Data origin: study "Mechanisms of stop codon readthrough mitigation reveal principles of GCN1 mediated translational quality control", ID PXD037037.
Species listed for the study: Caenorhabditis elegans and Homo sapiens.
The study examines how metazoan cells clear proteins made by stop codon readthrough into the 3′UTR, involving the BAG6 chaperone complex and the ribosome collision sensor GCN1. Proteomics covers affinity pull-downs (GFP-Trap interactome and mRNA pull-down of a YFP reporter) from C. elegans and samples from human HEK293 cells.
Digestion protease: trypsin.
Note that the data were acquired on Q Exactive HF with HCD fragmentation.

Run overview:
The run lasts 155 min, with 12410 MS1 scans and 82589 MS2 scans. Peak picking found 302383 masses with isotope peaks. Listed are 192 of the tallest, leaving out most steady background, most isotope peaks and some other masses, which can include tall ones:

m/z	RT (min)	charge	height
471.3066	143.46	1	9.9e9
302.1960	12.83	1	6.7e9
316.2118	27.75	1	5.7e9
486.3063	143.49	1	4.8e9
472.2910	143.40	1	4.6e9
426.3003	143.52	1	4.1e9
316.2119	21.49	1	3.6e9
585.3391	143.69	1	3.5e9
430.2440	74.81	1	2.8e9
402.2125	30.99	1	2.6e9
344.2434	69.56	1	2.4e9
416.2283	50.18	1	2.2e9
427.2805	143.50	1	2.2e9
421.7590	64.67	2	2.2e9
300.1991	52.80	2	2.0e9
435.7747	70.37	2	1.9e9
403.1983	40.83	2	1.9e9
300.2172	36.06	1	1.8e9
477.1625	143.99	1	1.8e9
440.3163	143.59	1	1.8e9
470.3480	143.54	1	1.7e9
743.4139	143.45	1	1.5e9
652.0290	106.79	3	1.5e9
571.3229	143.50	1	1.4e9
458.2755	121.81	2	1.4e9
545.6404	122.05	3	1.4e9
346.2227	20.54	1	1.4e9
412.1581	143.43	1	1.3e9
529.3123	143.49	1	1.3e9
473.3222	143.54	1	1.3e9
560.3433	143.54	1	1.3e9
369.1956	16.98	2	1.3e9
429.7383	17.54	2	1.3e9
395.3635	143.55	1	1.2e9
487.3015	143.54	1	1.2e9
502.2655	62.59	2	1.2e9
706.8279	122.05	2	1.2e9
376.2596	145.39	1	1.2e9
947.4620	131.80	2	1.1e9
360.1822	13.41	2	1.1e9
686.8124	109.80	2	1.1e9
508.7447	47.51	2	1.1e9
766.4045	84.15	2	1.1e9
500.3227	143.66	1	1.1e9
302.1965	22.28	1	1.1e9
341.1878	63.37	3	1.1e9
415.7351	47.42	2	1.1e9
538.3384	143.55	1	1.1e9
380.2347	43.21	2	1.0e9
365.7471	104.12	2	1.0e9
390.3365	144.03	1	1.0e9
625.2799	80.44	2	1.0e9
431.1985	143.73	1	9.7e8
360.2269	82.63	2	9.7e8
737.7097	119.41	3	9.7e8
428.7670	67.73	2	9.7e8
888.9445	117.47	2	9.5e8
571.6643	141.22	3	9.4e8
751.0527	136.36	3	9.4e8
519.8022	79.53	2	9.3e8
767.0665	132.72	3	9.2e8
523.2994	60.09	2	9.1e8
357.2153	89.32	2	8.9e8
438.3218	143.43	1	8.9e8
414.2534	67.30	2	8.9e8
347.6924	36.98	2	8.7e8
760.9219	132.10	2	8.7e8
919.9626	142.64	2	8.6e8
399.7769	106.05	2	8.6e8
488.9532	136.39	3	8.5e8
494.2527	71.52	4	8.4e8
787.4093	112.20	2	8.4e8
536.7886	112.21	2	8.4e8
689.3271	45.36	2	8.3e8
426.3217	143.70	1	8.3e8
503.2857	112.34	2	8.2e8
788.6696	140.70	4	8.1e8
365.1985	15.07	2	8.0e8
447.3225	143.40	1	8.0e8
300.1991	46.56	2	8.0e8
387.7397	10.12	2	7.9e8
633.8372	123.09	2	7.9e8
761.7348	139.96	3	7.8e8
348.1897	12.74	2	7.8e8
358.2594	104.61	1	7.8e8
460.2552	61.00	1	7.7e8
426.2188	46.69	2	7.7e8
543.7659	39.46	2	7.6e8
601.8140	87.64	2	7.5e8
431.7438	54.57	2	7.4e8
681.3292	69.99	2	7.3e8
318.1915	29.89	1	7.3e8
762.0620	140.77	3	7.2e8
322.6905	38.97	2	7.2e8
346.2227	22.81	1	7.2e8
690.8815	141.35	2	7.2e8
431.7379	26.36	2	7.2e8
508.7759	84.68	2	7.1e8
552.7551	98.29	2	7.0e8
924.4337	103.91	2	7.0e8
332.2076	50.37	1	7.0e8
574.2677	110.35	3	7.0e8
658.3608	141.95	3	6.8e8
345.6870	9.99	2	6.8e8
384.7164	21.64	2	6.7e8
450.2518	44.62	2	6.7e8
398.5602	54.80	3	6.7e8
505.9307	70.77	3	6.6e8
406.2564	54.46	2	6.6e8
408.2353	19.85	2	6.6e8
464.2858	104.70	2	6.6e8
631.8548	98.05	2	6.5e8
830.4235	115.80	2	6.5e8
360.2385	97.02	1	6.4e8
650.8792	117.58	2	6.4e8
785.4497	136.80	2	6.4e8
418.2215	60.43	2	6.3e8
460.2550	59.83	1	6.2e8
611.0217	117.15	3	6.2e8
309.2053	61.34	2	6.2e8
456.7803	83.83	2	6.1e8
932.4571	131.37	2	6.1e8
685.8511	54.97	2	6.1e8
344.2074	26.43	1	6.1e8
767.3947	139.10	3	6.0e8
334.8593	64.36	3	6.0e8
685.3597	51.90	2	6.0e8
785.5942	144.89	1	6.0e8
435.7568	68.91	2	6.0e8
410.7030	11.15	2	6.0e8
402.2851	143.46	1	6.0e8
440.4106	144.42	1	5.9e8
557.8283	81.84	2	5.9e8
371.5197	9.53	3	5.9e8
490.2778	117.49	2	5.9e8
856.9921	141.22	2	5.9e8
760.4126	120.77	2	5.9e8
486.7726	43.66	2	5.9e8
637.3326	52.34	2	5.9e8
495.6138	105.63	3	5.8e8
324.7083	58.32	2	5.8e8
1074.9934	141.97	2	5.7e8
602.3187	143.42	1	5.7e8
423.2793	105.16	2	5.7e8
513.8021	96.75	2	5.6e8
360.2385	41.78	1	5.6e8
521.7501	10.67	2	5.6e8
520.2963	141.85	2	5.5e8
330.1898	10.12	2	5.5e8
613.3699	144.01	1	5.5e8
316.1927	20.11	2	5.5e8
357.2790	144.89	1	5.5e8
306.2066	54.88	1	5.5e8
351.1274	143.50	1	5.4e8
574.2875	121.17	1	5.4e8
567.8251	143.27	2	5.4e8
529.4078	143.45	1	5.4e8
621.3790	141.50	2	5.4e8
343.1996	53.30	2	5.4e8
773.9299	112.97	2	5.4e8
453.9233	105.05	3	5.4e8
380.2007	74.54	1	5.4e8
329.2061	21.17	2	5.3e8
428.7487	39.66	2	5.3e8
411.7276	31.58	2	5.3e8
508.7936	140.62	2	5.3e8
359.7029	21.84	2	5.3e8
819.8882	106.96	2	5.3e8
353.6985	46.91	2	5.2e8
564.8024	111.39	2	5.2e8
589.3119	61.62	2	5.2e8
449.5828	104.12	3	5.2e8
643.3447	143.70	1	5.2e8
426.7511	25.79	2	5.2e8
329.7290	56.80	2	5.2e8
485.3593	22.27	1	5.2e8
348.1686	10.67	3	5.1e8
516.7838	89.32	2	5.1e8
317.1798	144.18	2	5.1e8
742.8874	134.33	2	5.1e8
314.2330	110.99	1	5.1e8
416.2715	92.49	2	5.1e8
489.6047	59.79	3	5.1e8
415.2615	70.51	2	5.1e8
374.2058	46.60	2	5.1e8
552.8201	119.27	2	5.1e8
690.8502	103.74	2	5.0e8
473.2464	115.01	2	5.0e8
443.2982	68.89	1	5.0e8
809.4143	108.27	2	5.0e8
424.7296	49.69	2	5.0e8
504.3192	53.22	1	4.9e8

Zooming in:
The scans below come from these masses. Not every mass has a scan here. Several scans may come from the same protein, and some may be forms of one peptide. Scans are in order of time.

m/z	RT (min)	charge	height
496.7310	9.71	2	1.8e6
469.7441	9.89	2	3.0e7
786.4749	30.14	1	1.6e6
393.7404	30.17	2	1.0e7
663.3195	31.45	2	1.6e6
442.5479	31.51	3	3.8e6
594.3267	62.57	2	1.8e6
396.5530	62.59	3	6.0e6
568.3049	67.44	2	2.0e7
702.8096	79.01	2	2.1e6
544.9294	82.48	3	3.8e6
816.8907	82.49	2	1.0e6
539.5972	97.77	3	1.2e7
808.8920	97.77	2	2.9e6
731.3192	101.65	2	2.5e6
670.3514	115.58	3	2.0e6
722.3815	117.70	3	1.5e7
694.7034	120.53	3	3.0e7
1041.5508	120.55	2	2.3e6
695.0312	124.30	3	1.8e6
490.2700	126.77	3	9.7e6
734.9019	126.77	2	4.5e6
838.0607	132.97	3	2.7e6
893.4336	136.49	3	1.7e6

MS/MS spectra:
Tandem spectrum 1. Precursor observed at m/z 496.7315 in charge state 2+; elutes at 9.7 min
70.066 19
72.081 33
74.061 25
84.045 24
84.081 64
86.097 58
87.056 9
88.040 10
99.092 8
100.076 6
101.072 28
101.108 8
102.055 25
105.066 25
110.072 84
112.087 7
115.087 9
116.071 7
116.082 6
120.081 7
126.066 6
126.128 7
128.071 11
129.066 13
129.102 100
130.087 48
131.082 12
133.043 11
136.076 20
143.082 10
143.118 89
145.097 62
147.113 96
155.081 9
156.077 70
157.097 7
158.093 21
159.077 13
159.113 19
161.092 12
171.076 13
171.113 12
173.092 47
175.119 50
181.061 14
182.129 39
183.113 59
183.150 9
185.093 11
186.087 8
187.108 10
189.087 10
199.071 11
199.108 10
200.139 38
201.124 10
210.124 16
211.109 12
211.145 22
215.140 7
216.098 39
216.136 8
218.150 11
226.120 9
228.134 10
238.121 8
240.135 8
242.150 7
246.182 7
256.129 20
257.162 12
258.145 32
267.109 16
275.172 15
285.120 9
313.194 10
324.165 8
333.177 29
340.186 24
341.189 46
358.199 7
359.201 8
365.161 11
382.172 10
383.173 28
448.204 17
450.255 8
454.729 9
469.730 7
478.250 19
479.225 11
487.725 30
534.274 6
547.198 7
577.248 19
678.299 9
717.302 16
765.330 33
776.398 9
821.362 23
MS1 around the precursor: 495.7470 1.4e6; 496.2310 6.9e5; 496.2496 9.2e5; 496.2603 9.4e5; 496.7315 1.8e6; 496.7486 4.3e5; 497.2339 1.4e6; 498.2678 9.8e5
Peptide: QVSTEDGEK [very strong]
From: Ras-related protein rab-6.1 (rab-6.1, P34213)
Labelled peaks: Imm-V = 72.081; Imm-T = 74.061; Imm-E-H2O = 84.045; Imm-K-NH3 = 84.081; Imm-D = 88.040; a1 = 101.072; Imm-K = 101.108; Imm-E = 102.055; y1-H2O = 129.102; y1-NH3 = 130.087; y1 = 147.113; a2 = 200.139; b2-H2O = 210.124; b2-NH3 = 211.109; b2 = 228.134; y2-H2O = 258.145; y3 = 333.177; y7^2 = 383.173; y4 = 448.204; prec-H2O^2 = 487.725; y5 = 577.248; y6 = 678.299; b7 = 717.302; y7 = 765.330

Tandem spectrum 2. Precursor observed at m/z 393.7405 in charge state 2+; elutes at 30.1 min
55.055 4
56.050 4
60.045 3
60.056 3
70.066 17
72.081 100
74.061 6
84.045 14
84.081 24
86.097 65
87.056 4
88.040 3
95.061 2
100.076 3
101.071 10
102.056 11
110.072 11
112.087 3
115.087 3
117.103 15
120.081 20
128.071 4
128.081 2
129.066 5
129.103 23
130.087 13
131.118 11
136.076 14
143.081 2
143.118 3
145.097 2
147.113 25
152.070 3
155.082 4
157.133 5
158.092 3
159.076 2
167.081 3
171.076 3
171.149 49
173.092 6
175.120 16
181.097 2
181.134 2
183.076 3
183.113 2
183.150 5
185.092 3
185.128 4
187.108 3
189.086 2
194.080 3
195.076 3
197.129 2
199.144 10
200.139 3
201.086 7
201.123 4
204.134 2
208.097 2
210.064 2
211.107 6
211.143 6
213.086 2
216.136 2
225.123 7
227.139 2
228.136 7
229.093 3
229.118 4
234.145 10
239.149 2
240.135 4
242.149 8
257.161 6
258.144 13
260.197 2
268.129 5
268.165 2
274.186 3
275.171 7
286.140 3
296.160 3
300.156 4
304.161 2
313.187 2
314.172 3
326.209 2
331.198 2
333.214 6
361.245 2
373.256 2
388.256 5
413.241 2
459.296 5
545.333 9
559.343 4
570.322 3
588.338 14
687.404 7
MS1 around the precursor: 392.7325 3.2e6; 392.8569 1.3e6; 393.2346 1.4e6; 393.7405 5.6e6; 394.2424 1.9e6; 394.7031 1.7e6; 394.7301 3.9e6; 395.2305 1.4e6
Peptide: VVEALQK [very strong]
From: long-chain-fatty-acid--CoA ligase (acs-17, A0A4V0ING4)
Labelled peaks: Imm-V = 72.081; Imm-E-H2O = 84.045; Imm-K-NH3 = 84.081; Imm-L/I = 86.097; Imm-Q = 101.071; Imm-E = 102.056; y1-H2O = 129.103; y1-NH3 = 130.087; y1 = 147.113; AL-CO internal = 157.133; a2 = 171.149; EA-CO internal = 173.092; b2-H2O = 181.134; EA-H2O internal = 183.076; AL internal = 185.128; b2 = 199.144; EA internal = 201.086; VE-CO internal = 201.123; VE-H2O internal = 211.107; VE internal = 229.118; LQ internal = 242.149; y2-H2O = 257.161; y2-NH3 = 258.144; y2 = 275.171; EAL-H2O internal = 296.160; VEA internal = 300.156; ALQ internal = 313.187; EAL internal = 314.172; y3 = 388.256; VEAL internal = 413.241; y4 = 459.296; y5-H2O = 570.322; y5 = 588.338; y6 = 687.404

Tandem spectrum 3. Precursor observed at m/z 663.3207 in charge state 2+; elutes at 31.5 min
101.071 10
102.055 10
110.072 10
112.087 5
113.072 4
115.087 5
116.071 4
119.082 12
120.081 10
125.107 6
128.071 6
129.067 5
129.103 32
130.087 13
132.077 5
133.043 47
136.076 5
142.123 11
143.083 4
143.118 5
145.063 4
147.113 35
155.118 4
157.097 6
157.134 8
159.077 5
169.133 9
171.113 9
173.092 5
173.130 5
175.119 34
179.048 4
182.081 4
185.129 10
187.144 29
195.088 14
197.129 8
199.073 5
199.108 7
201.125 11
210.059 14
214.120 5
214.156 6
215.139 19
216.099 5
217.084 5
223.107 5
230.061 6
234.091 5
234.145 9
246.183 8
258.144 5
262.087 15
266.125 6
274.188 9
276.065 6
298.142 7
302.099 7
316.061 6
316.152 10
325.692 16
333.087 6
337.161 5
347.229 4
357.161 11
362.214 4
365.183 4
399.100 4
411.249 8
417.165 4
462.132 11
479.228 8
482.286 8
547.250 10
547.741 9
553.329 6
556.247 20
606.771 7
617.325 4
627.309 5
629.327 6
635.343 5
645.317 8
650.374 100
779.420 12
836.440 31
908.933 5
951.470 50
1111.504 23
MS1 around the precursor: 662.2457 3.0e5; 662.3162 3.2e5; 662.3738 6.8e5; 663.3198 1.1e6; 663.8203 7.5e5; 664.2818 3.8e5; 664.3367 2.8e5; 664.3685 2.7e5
Peptide: LTC[Carbamidomethyl]N[Deamidated]GEPAAHVR [very strong]
From: Transthyretin-like family protein (ttr-59, H2KYJ2)
Labelled peaks: Imm-E = 102.055; Imm-H = 110.072; Imm-R-NH3 = 112.087; AA-CO internal = 115.087; Imm-C(cam) = 133.043; AA internal = 143.083; y1 = 175.119; a2 = 187.144; b2-H2O = 197.129; b2 = 215.139; TC[Carbamidomethyl]-CO internal = 234.091; TC[Carbamidomethyl] internal = 262.087; y2 = 274.188; C[Carbamidomethyl]N[Deamidated] internal = 276.065; EPA internal = 298.142; N[Deamidated]GE internal = 302.099; y6^2 = 325.692; C[Carbamidomethyl]N[Deamidated]G internal = 333.087; b3-H2O = 357.161; y3 = 411.249; C[Carbamidomethyl]N[Deamidated]GE internal = 462.132; y4 = 482.286; y10-H2O^2 = 547.250; y10-NH3^2 = 547.741; y5 = 553.329; y10^2 = 556.247; y11^2 = 606.771; y6 = 650.374; y7 = 779.420; y8 = 836.440; y9 = 951.470; y10 = 1111.504

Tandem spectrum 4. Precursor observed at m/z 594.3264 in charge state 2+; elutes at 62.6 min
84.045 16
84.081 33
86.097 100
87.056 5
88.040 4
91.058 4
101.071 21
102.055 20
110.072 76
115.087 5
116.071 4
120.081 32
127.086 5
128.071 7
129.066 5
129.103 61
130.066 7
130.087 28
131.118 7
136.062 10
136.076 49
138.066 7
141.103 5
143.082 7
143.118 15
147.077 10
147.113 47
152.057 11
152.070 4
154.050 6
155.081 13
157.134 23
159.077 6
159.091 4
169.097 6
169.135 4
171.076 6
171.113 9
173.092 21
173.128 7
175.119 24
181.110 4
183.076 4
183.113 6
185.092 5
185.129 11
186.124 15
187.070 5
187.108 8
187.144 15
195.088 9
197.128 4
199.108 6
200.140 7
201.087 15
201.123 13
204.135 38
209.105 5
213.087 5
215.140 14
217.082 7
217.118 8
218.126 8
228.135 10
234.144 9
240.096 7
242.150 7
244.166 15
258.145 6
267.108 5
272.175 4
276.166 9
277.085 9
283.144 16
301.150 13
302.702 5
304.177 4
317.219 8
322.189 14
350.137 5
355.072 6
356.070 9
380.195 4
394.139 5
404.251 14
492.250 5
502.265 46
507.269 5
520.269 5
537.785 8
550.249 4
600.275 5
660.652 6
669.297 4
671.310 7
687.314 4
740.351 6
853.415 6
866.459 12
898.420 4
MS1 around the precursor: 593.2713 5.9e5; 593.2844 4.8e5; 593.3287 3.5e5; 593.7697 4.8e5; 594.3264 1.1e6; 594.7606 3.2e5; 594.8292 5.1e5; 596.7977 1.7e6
Peptide: LAHGEYISLGK [very strong]
From: long-chain-fatty-acid--CoA ligase (acs-17, A0A4V0ING4)
Labelled peaks: Imm-E-H2O = 84.045; Imm-K-NH3 = 84.081; Imm-L/I = 86.097; Imm-E = 102.055; Imm-H = 110.072; y1-H2O = 129.103; y1-NH3 = 130.087; Imm-Y = 136.076; y1 = 147.113; a2 = 157.134; b2 = 185.129; y2-H2O = 186.124; y2-NH3 = 187.108; y2 = 204.135; SLG internal = 258.145; b3-H2O = 304.177; y3 = 317.219; b3 = 322.189; GEY internal = 350.137; y4 = 404.251; y9^2 = 502.265; y10^2 = 537.785; b6 = 671.310; b8-H2O = 853.415; y8 = 866.459

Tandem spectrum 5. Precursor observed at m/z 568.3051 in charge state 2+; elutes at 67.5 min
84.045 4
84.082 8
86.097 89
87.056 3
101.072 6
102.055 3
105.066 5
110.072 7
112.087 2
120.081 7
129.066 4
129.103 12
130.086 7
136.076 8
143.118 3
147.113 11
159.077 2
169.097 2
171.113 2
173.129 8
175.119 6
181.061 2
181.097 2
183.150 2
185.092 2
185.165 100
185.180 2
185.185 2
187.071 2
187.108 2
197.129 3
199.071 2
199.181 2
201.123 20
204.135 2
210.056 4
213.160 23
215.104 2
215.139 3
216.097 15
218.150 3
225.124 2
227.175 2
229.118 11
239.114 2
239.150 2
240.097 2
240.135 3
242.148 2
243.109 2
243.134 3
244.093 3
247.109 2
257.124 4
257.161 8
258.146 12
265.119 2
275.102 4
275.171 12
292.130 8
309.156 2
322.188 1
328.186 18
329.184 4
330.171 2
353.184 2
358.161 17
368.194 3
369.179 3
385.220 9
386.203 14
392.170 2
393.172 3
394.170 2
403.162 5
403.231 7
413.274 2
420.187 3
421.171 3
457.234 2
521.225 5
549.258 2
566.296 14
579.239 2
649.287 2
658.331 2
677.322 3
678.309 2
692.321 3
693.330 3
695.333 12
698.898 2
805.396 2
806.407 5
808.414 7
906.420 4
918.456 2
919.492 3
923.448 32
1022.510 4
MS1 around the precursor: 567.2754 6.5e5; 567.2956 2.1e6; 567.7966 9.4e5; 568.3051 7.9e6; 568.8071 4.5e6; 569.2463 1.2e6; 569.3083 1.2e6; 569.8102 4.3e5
Peptide: LVDIEYQQK [very strong]
From: Short/branched chain specific acyl-CoA dehydrogenase, mitochondrial (acdh-3, O44549)
Labelled peaks: Imm-E-H2O = 84.045; Imm-K-NH3 = 84.082; Imm-L/I = 86.097; Imm-Q = 101.072; Imm-E = 102.055; y1-H2O = 129.103; y1-NH3 = 130.086; Imm-Y = 136.076; y1 = 147.113; a2 = 185.165; VD-CO internal = 187.108; DI-CO internal = 201.123; b2 = 213.160; VD internal = 215.104; IE-CO internal = 215.139; IE-H2O internal = 225.124; DI internal = 229.118; IE internal = 243.134; QQ internal = 257.124; y2-H2O = 257.161; y2-NH3 = 258.146; y2 = 275.171; YQ internal = 292.130; b3 = 328.186; DIE internal = 358.161; y3-H2O = 385.220; y3-NH3 = 386.203; EYQ-H2O internal = 403.162; y3 = 403.231; YQQ internal = 420.187; EYQ internal = 421.171; DIEY internal = 521.225; y4-NH3 = 549.258; y4 = 566.296; y5-H2O = 677.322; y5-NH3 = 678.309; y5 = 695.333; y6 = 808.414; y7-NH3 = 906.420; y7 = 923.448; y8 = 1022.510

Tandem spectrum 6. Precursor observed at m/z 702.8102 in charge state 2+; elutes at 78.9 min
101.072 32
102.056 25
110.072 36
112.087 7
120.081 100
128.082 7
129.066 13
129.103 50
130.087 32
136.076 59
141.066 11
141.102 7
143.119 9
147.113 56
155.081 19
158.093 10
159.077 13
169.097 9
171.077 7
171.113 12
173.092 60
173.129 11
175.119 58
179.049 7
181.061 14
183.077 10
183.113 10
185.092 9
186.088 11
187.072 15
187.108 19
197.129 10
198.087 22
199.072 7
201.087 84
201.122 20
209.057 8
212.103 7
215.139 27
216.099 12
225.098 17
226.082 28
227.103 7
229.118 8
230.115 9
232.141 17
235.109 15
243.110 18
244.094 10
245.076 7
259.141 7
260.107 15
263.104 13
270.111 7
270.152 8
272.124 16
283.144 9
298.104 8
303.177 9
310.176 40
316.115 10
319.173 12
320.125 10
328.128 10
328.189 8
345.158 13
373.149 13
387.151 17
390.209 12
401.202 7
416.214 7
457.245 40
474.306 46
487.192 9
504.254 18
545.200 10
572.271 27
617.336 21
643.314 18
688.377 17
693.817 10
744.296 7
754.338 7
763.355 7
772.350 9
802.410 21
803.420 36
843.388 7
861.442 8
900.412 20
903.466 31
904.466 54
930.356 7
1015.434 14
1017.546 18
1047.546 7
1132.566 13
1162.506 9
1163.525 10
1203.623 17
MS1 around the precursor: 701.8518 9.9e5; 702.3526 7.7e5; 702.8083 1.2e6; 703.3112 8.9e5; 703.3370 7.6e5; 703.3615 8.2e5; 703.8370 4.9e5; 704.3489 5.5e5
Peptide: no peptide assigned
Part of the spectrum fits: AEADLTNALNASGR [z=2] - y1 = 175.119; b2 = 201.087; y2 = 232.141; b3 = 272.124; y3 = 319.173; b4 = 387.151; y4 = 390.209; y5 = 504.254; y6 = 617.336; y7 = 688.377; y9 = 903.466

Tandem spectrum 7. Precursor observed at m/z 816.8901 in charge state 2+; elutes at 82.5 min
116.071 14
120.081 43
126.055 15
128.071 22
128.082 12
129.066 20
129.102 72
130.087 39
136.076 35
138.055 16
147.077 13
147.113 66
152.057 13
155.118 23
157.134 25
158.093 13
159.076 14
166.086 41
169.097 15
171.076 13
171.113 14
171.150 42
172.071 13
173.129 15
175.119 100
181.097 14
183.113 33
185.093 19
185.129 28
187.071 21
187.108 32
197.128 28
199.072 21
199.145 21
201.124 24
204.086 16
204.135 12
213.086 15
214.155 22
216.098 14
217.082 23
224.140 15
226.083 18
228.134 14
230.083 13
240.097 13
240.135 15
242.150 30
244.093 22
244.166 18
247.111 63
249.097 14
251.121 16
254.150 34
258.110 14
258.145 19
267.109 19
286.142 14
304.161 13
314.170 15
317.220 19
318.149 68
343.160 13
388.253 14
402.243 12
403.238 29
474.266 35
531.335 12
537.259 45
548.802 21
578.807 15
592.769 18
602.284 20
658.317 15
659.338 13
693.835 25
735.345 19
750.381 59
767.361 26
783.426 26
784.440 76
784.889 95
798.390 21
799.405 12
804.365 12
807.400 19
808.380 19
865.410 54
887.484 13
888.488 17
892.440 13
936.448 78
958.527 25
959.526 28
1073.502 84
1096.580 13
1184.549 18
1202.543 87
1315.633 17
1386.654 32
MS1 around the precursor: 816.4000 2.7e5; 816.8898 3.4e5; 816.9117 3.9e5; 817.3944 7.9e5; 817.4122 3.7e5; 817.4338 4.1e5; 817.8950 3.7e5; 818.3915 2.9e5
Peptide: VM[Oxidation]AIEHADFEGIER [very strong]
From: T-complex protein 1 subunit beta (cct-2, P47207)
Labelled peaks: Imm-F = 120.081; y1-NH3 = 158.093; y1 = 175.119; b2-CH4SO = 183.113; b2 = 247.111; b3-CH4SO = 254.150; y2 = 304.161; AIE internal = 314.170; b3 = 318.149; y4 = 474.266; y9^2 = 537.259; y10-H2O^2 = 592.769; y11^2 = 658.317; y12^2 = 693.835; y6 = 750.381; y13^2 = 767.361; prec-CH4SO^2 = 784.889; prec-NH3^2 = 808.380; y7 = 865.410; y8 = 936.448; y9 = 1073.502; y10-H2O = 1184.549; y10 = 1202.543; y11 = 1315.633; y12 = 1386.654

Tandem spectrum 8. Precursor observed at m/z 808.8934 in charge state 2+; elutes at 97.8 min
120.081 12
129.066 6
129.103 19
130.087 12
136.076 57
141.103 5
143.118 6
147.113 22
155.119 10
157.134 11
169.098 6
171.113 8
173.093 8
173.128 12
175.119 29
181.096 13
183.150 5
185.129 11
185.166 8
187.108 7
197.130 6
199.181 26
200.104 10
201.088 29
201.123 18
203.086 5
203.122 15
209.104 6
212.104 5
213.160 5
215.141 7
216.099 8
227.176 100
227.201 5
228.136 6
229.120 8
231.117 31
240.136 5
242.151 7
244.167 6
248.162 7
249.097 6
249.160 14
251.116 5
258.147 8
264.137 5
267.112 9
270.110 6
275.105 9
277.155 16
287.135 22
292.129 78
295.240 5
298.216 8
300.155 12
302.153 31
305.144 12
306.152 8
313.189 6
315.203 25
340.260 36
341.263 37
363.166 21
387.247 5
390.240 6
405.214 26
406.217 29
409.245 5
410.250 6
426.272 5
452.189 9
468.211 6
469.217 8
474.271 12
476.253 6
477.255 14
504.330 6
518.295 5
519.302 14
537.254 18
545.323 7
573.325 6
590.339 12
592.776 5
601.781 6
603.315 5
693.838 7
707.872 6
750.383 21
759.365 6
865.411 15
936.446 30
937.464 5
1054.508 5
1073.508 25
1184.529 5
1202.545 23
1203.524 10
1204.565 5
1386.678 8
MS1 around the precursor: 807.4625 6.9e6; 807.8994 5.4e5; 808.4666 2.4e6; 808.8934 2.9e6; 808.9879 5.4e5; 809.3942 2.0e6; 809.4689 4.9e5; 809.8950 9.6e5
Against scan 7, the neutral mass is about 15.99 Da lighter. Recurring here: that scan's y6, y7, y8, y9, y9^2, y10, y12 and y12^2. Moved by the same mass, divided by the ion's charge: scan 7's b2 to 231.117, b3 to 302.153, y13^2 to 759.365.
Peptide: VMAIEHADFEGIER [very strong]
From: T-complex protein 1 subunit beta (cct-2, P47207)
Labelled peaks: Imm-F = 120.081; y1 = 175.119; a2 = 203.122; b2 = 231.117; y2-NH3 = 287.135; EGI internal = 300.155; b3 = 302.153; y4 = 474.271; y9^2 = 537.254; y10-H2O^2 = 592.776; y10^2 = 601.781; y5 = 603.315; y12^2 = 693.838; y6 = 750.383; y13^2 = 759.365; y7 = 865.411; y8 = 936.446; y9 = 1073.508; y10-H2O = 1184.529; y10 = 1202.545; y12 = 1386.678

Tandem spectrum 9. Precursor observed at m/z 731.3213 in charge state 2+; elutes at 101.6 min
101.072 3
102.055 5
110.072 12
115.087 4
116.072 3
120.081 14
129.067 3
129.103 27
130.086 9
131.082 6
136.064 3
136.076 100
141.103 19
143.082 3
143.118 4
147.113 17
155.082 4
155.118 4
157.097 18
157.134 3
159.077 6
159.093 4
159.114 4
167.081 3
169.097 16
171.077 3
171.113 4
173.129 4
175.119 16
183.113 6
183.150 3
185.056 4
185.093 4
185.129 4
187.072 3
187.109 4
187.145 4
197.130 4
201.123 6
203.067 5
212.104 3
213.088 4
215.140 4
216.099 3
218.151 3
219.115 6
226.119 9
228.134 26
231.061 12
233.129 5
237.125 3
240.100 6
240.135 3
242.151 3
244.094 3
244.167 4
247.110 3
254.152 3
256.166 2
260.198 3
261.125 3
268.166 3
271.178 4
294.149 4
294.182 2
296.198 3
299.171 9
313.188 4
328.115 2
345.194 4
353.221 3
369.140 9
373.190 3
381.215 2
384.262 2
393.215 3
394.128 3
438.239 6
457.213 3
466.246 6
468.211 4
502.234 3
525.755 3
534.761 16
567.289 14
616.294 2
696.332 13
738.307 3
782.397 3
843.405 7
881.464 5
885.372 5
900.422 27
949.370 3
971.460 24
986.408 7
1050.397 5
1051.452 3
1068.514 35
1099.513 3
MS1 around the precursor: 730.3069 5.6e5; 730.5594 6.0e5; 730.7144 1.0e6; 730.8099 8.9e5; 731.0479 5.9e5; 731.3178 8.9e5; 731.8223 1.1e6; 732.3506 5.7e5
Peptide: DDYPAGFETGSFR [very strong]
From: Peptidase S28 (pcp-2, G5EFJ8)
Labelled peaks: AG-CO internal = 101.072; Imm-E = 102.055; Imm-F = 120.081; AG internal = 129.067; TG-CO internal = 131.082; Imm-Y = 136.076; PA-CO internal = 141.103; TG internal = 159.077; PA internal = 169.097; y1 = 175.119; a2 = 203.067; PAG internal = 226.119; b2 = 231.061; YP-CO internal = 233.129; YP internal = 261.125; PAGF internal = 373.190; b3 = 394.128; y4 = 466.246; PAGFE internal = 502.234; y10-H2O^2 = 525.755; y10^2 = 534.761; y5 = 567.289; y11^2 = 616.294; y6 = 696.332; y7 = 843.405; y8 = 900.422; y9 = 971.460; y10 = 1068.514

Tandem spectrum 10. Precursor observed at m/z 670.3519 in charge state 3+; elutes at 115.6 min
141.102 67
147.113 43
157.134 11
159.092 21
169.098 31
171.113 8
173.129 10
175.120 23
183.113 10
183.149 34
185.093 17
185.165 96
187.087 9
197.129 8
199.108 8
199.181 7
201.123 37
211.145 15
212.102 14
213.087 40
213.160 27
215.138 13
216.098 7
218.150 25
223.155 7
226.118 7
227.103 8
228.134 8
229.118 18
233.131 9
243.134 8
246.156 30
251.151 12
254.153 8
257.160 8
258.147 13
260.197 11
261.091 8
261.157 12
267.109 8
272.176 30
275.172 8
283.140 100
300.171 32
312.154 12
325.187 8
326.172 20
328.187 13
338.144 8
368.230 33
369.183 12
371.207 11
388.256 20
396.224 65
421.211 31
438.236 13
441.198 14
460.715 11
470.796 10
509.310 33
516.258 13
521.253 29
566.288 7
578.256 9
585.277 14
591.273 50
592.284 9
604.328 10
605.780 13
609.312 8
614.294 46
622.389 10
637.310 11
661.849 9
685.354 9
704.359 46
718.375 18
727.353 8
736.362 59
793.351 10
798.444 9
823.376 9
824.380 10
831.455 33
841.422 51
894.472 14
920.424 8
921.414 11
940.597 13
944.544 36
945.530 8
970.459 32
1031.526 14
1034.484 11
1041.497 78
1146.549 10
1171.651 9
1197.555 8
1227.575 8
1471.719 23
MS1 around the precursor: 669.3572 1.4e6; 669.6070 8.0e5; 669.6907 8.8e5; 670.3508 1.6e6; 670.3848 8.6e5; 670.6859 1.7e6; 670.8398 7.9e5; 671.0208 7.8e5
Peptide: VIDPLPDIDHSQIQYQK [very strong]
From: RNA helicase (C46F11.4, Q93382)
Labelled peaks: y1 = 147.113; a2 = 185.165; b2 = 213.160; y2-H2O = 257.160; y2-NH3 = 258.147; y2 = 275.172; IDP internal = 326.172; b3 = 328.187; y3-NH3 = 421.211; y3 = 438.236; PDID internal = 441.198; y4 = 566.288; PDIDH internal = 578.256; y12-H2O^2 = 727.353; y12^2 = 736.362; y14^2 = 841.422; y7 = 894.472; y8 = 1031.526; y9 = 1146.549; y12 = 1471.719

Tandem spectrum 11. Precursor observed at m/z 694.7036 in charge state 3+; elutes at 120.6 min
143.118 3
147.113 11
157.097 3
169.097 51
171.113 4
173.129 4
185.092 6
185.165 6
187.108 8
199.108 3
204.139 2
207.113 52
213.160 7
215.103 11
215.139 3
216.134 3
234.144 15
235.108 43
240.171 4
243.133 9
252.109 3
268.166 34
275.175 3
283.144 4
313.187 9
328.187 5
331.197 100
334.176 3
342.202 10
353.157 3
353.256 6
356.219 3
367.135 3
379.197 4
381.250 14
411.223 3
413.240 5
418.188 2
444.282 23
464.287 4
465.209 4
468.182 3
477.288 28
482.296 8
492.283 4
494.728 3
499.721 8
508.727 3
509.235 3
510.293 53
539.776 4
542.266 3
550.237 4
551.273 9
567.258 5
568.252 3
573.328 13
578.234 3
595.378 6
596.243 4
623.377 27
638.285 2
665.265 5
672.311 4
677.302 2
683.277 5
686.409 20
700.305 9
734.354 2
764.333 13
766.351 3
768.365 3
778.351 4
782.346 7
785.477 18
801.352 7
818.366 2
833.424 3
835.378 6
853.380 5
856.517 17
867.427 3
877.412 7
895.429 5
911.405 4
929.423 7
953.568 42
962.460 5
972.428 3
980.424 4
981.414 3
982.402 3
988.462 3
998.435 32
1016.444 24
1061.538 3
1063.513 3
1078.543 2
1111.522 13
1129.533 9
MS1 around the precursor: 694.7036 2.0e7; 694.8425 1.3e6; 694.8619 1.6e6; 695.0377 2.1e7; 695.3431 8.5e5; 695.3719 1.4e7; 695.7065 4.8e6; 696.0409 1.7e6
Peptide: YAVDNHTQSIPAVLEIPSK [very strong]
From: Probable V-type proton ATPase subunit F (vha-9, Q23680)
Labelled peaks: AV-CO internal = 143.118; y1 = 147.113; y3-H2O^2 = 157.097; PA internal = 169.097; AV internal = 171.113; PS internal = 185.092; VL-CO internal = 185.165; VD-CO internal = 187.108; a2 = 207.113; VL internal = 213.160; VD internal = 215.103; LE-CO internal = 215.139; y2-H2O = 216.134; y2 = 234.144; b2 = 235.108; LE internal = 243.133; NH internal = 252.109; PAV internal = 268.166; y3-H2O = 313.187; y3 = 331.197; b3 = 334.176; VLE internal = 342.202; NHT internal = 353.157; LEI internal = 356.219; DNH internal = 367.135; IPAV internal = 381.250; AVLE internal = 413.240; y4 = 444.282; b8^2 = 465.209; DNHT internal = 468.182; y9^2 = 477.288; b9-H2O^2 = 499.721; b9^2 = 508.727; PAVLE internal = 510.293; y5 = 573.328; PAVLEI internal = 623.377; a6 = 672.311; b6-NH3 = 683.277; y6 = 686.409; b6 = 700.305; y7 = 785.477; b7 = 801.352; y8 = 856.517; b8-H2O = 911.405; y9 = 953.568; b9-H2O = 998.435; b9 = 1016.444; b10-H2O = 1111.522; b10 = 1129.533

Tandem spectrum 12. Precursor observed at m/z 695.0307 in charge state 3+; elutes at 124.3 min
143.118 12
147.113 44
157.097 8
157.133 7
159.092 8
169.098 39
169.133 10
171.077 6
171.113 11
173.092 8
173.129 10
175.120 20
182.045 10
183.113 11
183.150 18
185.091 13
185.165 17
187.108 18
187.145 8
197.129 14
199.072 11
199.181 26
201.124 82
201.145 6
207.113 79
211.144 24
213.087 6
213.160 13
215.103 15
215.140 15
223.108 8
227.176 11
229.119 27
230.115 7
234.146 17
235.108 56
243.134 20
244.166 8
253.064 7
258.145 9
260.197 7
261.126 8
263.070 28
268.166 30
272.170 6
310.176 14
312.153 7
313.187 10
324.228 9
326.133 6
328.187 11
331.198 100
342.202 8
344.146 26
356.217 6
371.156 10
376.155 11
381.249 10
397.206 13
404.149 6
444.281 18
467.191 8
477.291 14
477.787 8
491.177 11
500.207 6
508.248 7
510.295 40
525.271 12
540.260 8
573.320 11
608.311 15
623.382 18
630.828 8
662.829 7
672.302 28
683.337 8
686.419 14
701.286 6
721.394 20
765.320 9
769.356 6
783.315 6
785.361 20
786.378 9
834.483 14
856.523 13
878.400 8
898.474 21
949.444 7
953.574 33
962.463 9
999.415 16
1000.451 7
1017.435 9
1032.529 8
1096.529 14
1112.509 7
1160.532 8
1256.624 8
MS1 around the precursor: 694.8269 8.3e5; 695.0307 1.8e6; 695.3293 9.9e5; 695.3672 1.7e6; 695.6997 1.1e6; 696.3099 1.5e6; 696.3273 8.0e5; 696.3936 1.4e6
Relative to scan 11, the neutral mass is about 0.98 Da heavier. The peaks in common include scan 11's y2, y3, y4, y5, y6, y8, y9 and y9^2. Moved by the same mass: scan 11's b6 to 701.286, b9 to 1017.435.
Peptide: YAVDN[Deamidated]HTQSIPAVLEIPSK [strong]; alternatively YAVDNHTQ[Deamidated]SIPAVLEIPSK [very weak]
The fragments leave the site open.
From: Probable V-type proton ATPase subunit F (vha-9, Q23680)
Labelled peaks under the best match: y1 = 147.113; y3-H2O^2 = 157.097; a2 = 207.113; y2 = 234.146; b2 = 235.108; PAV internal = 268.166; y3-H2O = 313.187; y3 = 331.198; VLE internal = 342.202; LEI internal = 356.217; IPAV internal = 381.249; y4 = 444.281; VDN[Deamidated]H internal = 467.191; y9^2 = 477.291; b9-H2O^2 = 500.207; PAVLE internal = 510.295; y5 = 573.320; PAVLEI internal = 623.382; y6 = 686.419; b6 = 701.286; y8 = 856.523; y9 = 953.574; b9-H2O = 999.415; b9 = 1017.435; b10-H2O = 1112.509

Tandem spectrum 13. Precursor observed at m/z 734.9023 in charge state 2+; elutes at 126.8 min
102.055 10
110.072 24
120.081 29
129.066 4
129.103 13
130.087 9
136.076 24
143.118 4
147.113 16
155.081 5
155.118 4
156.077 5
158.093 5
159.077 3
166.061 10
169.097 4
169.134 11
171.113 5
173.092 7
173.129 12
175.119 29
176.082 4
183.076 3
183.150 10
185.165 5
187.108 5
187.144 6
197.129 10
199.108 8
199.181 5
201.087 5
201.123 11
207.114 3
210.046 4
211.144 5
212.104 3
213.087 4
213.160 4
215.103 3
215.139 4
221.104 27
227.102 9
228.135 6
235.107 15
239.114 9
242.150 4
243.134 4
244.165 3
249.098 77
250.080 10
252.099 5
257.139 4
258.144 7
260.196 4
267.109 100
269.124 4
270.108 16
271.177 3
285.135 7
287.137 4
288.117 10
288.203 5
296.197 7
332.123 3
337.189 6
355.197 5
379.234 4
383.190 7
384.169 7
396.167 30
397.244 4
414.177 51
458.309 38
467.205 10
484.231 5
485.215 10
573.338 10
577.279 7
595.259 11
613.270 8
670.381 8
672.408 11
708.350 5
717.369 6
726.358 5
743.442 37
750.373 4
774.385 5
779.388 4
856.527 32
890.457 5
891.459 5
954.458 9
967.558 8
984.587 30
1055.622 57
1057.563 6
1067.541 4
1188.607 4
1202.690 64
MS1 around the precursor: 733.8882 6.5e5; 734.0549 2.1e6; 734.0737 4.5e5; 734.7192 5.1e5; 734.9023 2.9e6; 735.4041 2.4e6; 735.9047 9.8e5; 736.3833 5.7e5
Peptide: EHFAQLAVDAVLR [very strong]
From: T-complex protein 1 subunit beta (cct-2, P47207)
Labelled peaks: a1 = 102.055; Imm-H = 110.072; Imm-F = 120.081; AV-CO internal = 143.118; y1-NH3 = 158.093; AV internal = 171.113; y1 = 175.119; VL-CO internal = 185.165; VD-CO internal = 187.108; VL internal = 213.160; VD internal = 215.103; a2 = 239.114; QL internal = 242.150; b2-H2O = 249.098; HF-CO internal = 257.139; b2 = 267.109; y2-NH3 = 271.177; HF internal = 285.135; y2 = 288.203; b3-H2O = 396.167; b3 = 414.177; y4 = 458.309; b4-H2O = 467.205; HFAQ internal = 484.231; b4 = 485.215; y5 = 573.338; b5-H2O = 595.259; b5 = 613.270; y12^2 = 670.381; y6 = 672.408; b6-H2O = 708.350; b6 = 726.358; y7 = 743.442; b7-H2O = 779.388; y8 = 856.527; y9-NH3 = 967.558; y9 = 984.587; y10 = 1055.622; y11 = 1202.690

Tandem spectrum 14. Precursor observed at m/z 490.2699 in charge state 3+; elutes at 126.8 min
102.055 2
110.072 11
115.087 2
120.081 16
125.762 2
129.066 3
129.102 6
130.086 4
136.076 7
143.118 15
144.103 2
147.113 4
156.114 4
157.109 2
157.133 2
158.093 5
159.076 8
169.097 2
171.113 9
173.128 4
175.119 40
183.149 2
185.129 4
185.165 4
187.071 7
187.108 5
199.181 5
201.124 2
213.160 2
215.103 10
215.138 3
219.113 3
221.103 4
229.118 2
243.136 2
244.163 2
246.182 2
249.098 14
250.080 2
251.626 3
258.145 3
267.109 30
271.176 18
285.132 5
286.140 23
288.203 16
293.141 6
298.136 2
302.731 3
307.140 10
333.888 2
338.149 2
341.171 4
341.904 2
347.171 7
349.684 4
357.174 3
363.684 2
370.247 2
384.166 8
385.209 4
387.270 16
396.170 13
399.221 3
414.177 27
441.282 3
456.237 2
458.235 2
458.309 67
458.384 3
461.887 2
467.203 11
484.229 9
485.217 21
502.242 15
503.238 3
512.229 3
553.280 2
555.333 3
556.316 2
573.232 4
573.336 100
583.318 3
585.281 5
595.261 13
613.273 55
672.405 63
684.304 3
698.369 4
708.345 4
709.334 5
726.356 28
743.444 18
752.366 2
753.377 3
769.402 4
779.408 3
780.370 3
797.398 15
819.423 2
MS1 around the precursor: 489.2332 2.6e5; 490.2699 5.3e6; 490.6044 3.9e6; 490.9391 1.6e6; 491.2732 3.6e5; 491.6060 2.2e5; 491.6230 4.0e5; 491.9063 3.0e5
The same neutral mass as scan 13, at another charge and at about the same time. The peaks in common include scan 13's b5, b6, y1, y2, y4, y5, y6 and y7.
Peptide: EHFAQLAVDAVLR [very strong]
From: T-complex protein 1 subunit beta (cct-2, P47207)
Labelled peaks: a1 = 102.055; Imm-H = 110.072; Imm-F = 120.081; AV-CO internal = 143.118; y1-H2O = 157.109; LA-CO internal = 157.133; y1-NH3 = 158.093; DA-CO internal = 159.076; AV internal = 171.113; y1 = 175.119; LA internal = 185.129; VL-CO internal = 185.165; DA internal = 187.071; VD-CO internal = 187.108; VL internal = 213.160; VD internal = 215.103; FA internal = 219.113; b2-H2O = 249.098; b2 = 267.109; y2-NH3 = 271.176; AVD internal = 286.140; y2 = 288.203; b5-H2O^2 = 298.136; b5^2 = 307.140; FAQ internal = 347.171; AVDA internal = 357.174; b6^2 = 363.684; y3-NH3 = 370.247; VDAV internal = 385.209; y3 = 387.270; b3-H2O = 396.170; LAVD internal = 399.221; b3 = 414.177; y4-NH3 = 441.282; y4 = 458.309; b4-H2O = 467.203; HFAQ internal = 484.229; b4 = 485.217; y5-H2O = 555.333; y5-NH3 = 556.316; y5 = 573.336; a5 = 585.281; b5-H2O = 595.261; b5 = 613.273; y6 = 672.405; b6-H2O = 708.345; b6-NH3 = 709.334; b6 = 726.356; y7 = 743.444; a7 = 769.402; b7-NH3 = 780.370; b7 = 797.398

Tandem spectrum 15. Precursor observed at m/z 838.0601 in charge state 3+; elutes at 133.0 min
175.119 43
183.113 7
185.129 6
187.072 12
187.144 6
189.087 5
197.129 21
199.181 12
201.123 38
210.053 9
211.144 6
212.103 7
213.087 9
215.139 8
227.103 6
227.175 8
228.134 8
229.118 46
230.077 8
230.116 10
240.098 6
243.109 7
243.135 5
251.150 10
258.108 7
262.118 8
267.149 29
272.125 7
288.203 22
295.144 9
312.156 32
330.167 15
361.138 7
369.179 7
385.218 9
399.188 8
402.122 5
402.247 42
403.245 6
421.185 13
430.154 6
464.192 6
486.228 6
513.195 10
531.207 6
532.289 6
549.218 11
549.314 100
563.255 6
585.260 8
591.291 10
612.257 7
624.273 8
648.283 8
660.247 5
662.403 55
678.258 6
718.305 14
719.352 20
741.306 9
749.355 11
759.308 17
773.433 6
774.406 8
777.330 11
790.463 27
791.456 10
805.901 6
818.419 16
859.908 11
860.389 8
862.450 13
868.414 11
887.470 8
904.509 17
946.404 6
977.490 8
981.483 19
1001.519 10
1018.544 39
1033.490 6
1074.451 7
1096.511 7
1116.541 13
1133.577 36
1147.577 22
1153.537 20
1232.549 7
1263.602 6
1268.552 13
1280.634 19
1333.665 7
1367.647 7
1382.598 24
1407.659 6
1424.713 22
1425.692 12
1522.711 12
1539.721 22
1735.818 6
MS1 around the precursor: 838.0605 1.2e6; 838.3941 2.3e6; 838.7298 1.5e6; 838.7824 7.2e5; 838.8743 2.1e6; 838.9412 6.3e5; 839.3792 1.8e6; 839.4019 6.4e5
Peptide: VETSSSGEPVDGSFDNNQIFNLR [very strong]
From: Solute carrier family 12 protein B0303.11 (B0303.11, P34261)
Labelled peaks: y1 = 175.119; GE internal = 187.072; TS internal = 189.087; PV internal = 197.129; a2 = 201.123; EP internal = 227.103; NL internal = 228.134; b2 = 229.118; DN internal = 230.077; NQ internal = 243.109; FN internal = 262.118; VDG internal = 272.125; y2 = 288.203; b3-H2O = 312.156; b3 = 330.167; SSGE internal = 361.138; PVDG internal = 369.179; y3-NH3 = 385.218; b4-H2O = 399.188; y3 = 402.247; b5-H2O = 486.228; y4-NH3 = 532.289; y4 = 549.314; b7 = 648.283; y5 = 662.403; b8-H2O = 759.308; y6-NH3 = 773.433; b8 = 777.330; y6 = 790.463; y15-NH3^2 = 859.908; y15^2 = 868.414; y7-NH3 = 887.470; y7 = 904.509; y8-NH3 = 1001.519; y8 = 1018.544; y9-NH3 = 1116.541; y9 = 1133.577; b13 = 1232.549; y10-NH3 = 1263.602; y10 = 1280.634; y11 = 1367.647; y12-NH3 = 1407.659; y12 = 1424.713; y13-NH3 = 1522.711; y13 = 1539.721; y15 = 1735.818
Probable co-eluting peptide: FFNDGDYVQAVMDR [z=2] - b2 = 295.144; y3 = 421.185; y5 = 591.291; y6 = 719.352; y7 = 818.419; y8 = 981.483; y9 = 1096.511; y10 = 1153.537; y11 = 1268.552; y12 = 1382.598

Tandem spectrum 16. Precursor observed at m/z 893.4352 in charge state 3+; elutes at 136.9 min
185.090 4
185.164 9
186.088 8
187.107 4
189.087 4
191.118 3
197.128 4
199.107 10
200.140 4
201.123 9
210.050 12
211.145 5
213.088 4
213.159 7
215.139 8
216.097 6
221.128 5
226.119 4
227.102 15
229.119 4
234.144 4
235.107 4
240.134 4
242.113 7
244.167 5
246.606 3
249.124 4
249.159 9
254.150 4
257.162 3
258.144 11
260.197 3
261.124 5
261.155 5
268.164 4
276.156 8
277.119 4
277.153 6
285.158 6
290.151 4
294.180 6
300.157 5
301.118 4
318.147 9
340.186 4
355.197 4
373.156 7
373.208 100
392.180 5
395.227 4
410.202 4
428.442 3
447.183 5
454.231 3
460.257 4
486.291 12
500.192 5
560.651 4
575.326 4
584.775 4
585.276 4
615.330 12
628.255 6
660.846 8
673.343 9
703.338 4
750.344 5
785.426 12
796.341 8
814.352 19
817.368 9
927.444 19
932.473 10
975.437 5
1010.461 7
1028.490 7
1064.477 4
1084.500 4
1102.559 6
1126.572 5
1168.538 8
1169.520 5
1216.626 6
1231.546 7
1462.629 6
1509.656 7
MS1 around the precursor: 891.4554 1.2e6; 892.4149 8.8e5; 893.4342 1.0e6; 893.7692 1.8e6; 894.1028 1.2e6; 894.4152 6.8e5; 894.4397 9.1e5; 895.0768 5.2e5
Peptide: SQM[Oxidation]HQSVITGTFENGLM[Oxidation]GIEIPEK [very strong]
From: Short/branched chain specific acyl-CoA dehydrogenase, mitochondrial (acdh-3, O44549)
Labelled peaks: VI-CO internal = 185.164; y3^2 = 187.107; IT-H2O internal = 197.128; PE-CO internal = 199.107; IP internal = 211.145; VI internal = 213.159; IT internal = 215.139; b2 = 216.097; TF-CO internal = 221.128; PE internal = 227.102; TF internal = 249.124; y2-H2O = 258.144; LM[Oxidation] internal = 261.124; y2 = 276.156; FE internal = 277.119; NGL internal = 285.158; GIE internal = 300.157; GLM[Oxidation] internal = 318.147; EIP internal = 340.186; y3-H2O = 355.197; y3 = 373.208; y4 = 486.291; b4 = 500.192; b11-H2O^2 = 584.775; b11-NH3^2 = 585.276; y5 = 615.330; b5 = 628.255; y12^2 = 673.343; y7 = 785.426; b7-H2O = 796.341; b7 = 814.352; b15^2 = 817.368; b8 = 927.444; y8 = 932.473; b9-H2O = 1010.461; b9 = 1028.490; y10 = 1102.559; b11-H2O = 1168.538; b11-NH3 = 1169.520; y11 = 1216.626

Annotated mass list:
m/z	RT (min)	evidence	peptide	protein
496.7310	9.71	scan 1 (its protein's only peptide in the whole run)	QVSTEDGEK	rab-6.1 (rests on one peptide)
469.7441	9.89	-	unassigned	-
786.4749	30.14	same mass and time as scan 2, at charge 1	VVEALQK	acs-17
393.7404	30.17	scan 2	VVEALQK	acs-17
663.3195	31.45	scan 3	LTC[Carbamidomethyl]N[Deamidated]GEPAAHVR	ttr-59
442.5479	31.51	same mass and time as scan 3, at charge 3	LTC[Carbamidomethyl]N[Deamidated]GEPAAHVR	ttr-59
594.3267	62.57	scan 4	LAHGEYISLGK	acs-17
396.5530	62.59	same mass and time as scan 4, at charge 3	LAHGEYISLGK	acs-17
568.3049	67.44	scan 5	LVDIEYQQK	acdh-3
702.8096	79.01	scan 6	unassigned	-
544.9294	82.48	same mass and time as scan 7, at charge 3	VM[Oxidation]AIEHADFEGIER	cct-2
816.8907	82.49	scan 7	VM[Oxidation]AIEHADFEGIER	cct-2
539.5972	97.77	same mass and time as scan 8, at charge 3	VMAIEHADFEGIER	cct-2
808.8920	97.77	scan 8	VMAIEHADFEGIER	cct-2
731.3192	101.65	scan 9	DDYPAGFETGSFR	pcp-2
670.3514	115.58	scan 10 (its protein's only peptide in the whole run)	VIDPLPDIDHSQIQYQK	C46F11.4 (rests on one peptide)
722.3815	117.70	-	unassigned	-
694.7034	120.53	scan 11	YAVDNHTQSIPAVLEIPSK	vha-9
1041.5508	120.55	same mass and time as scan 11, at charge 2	YAVDNHTQSIPAVLEIPSK	vha-9
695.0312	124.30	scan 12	YAVDN[Deamidated]HTQSIPAVLEIPSK (site uncertain)	vha-9
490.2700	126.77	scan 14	EHFAQLAVDAVLR	cct-2
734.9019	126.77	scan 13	EHFAQLAVDAVLR	cct-2
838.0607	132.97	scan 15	VETSSSGEPVDGSFDNNQIFNLR	B0303.11
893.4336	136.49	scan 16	SQM[Oxidation]HQSVITGTFENGLM[Oxidation]GIEIPEK	acdh-3

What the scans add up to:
- Scans 2 and 4: 2 peptides of long-chain-fatty-acid--CoA ligase (acs-17, A0A4V0ING4). These scans cover residues 589-599 and 658-664 of its 721 residues.
- Scans 5 and 16: 2 peptides of Short/branched chain specific acyl-CoA dehydrogenase, mitochondrial (acdh-3, O44549). These scans cover residues 70-93 and 410-418 of its 419 residues.
- Scans 7, 8, 13 and 14: 2 peptides of T-complex protein 1 subunit beta (cct-2, P47207). These scans cover residues 171-183 and 303-316 of its 529 residues.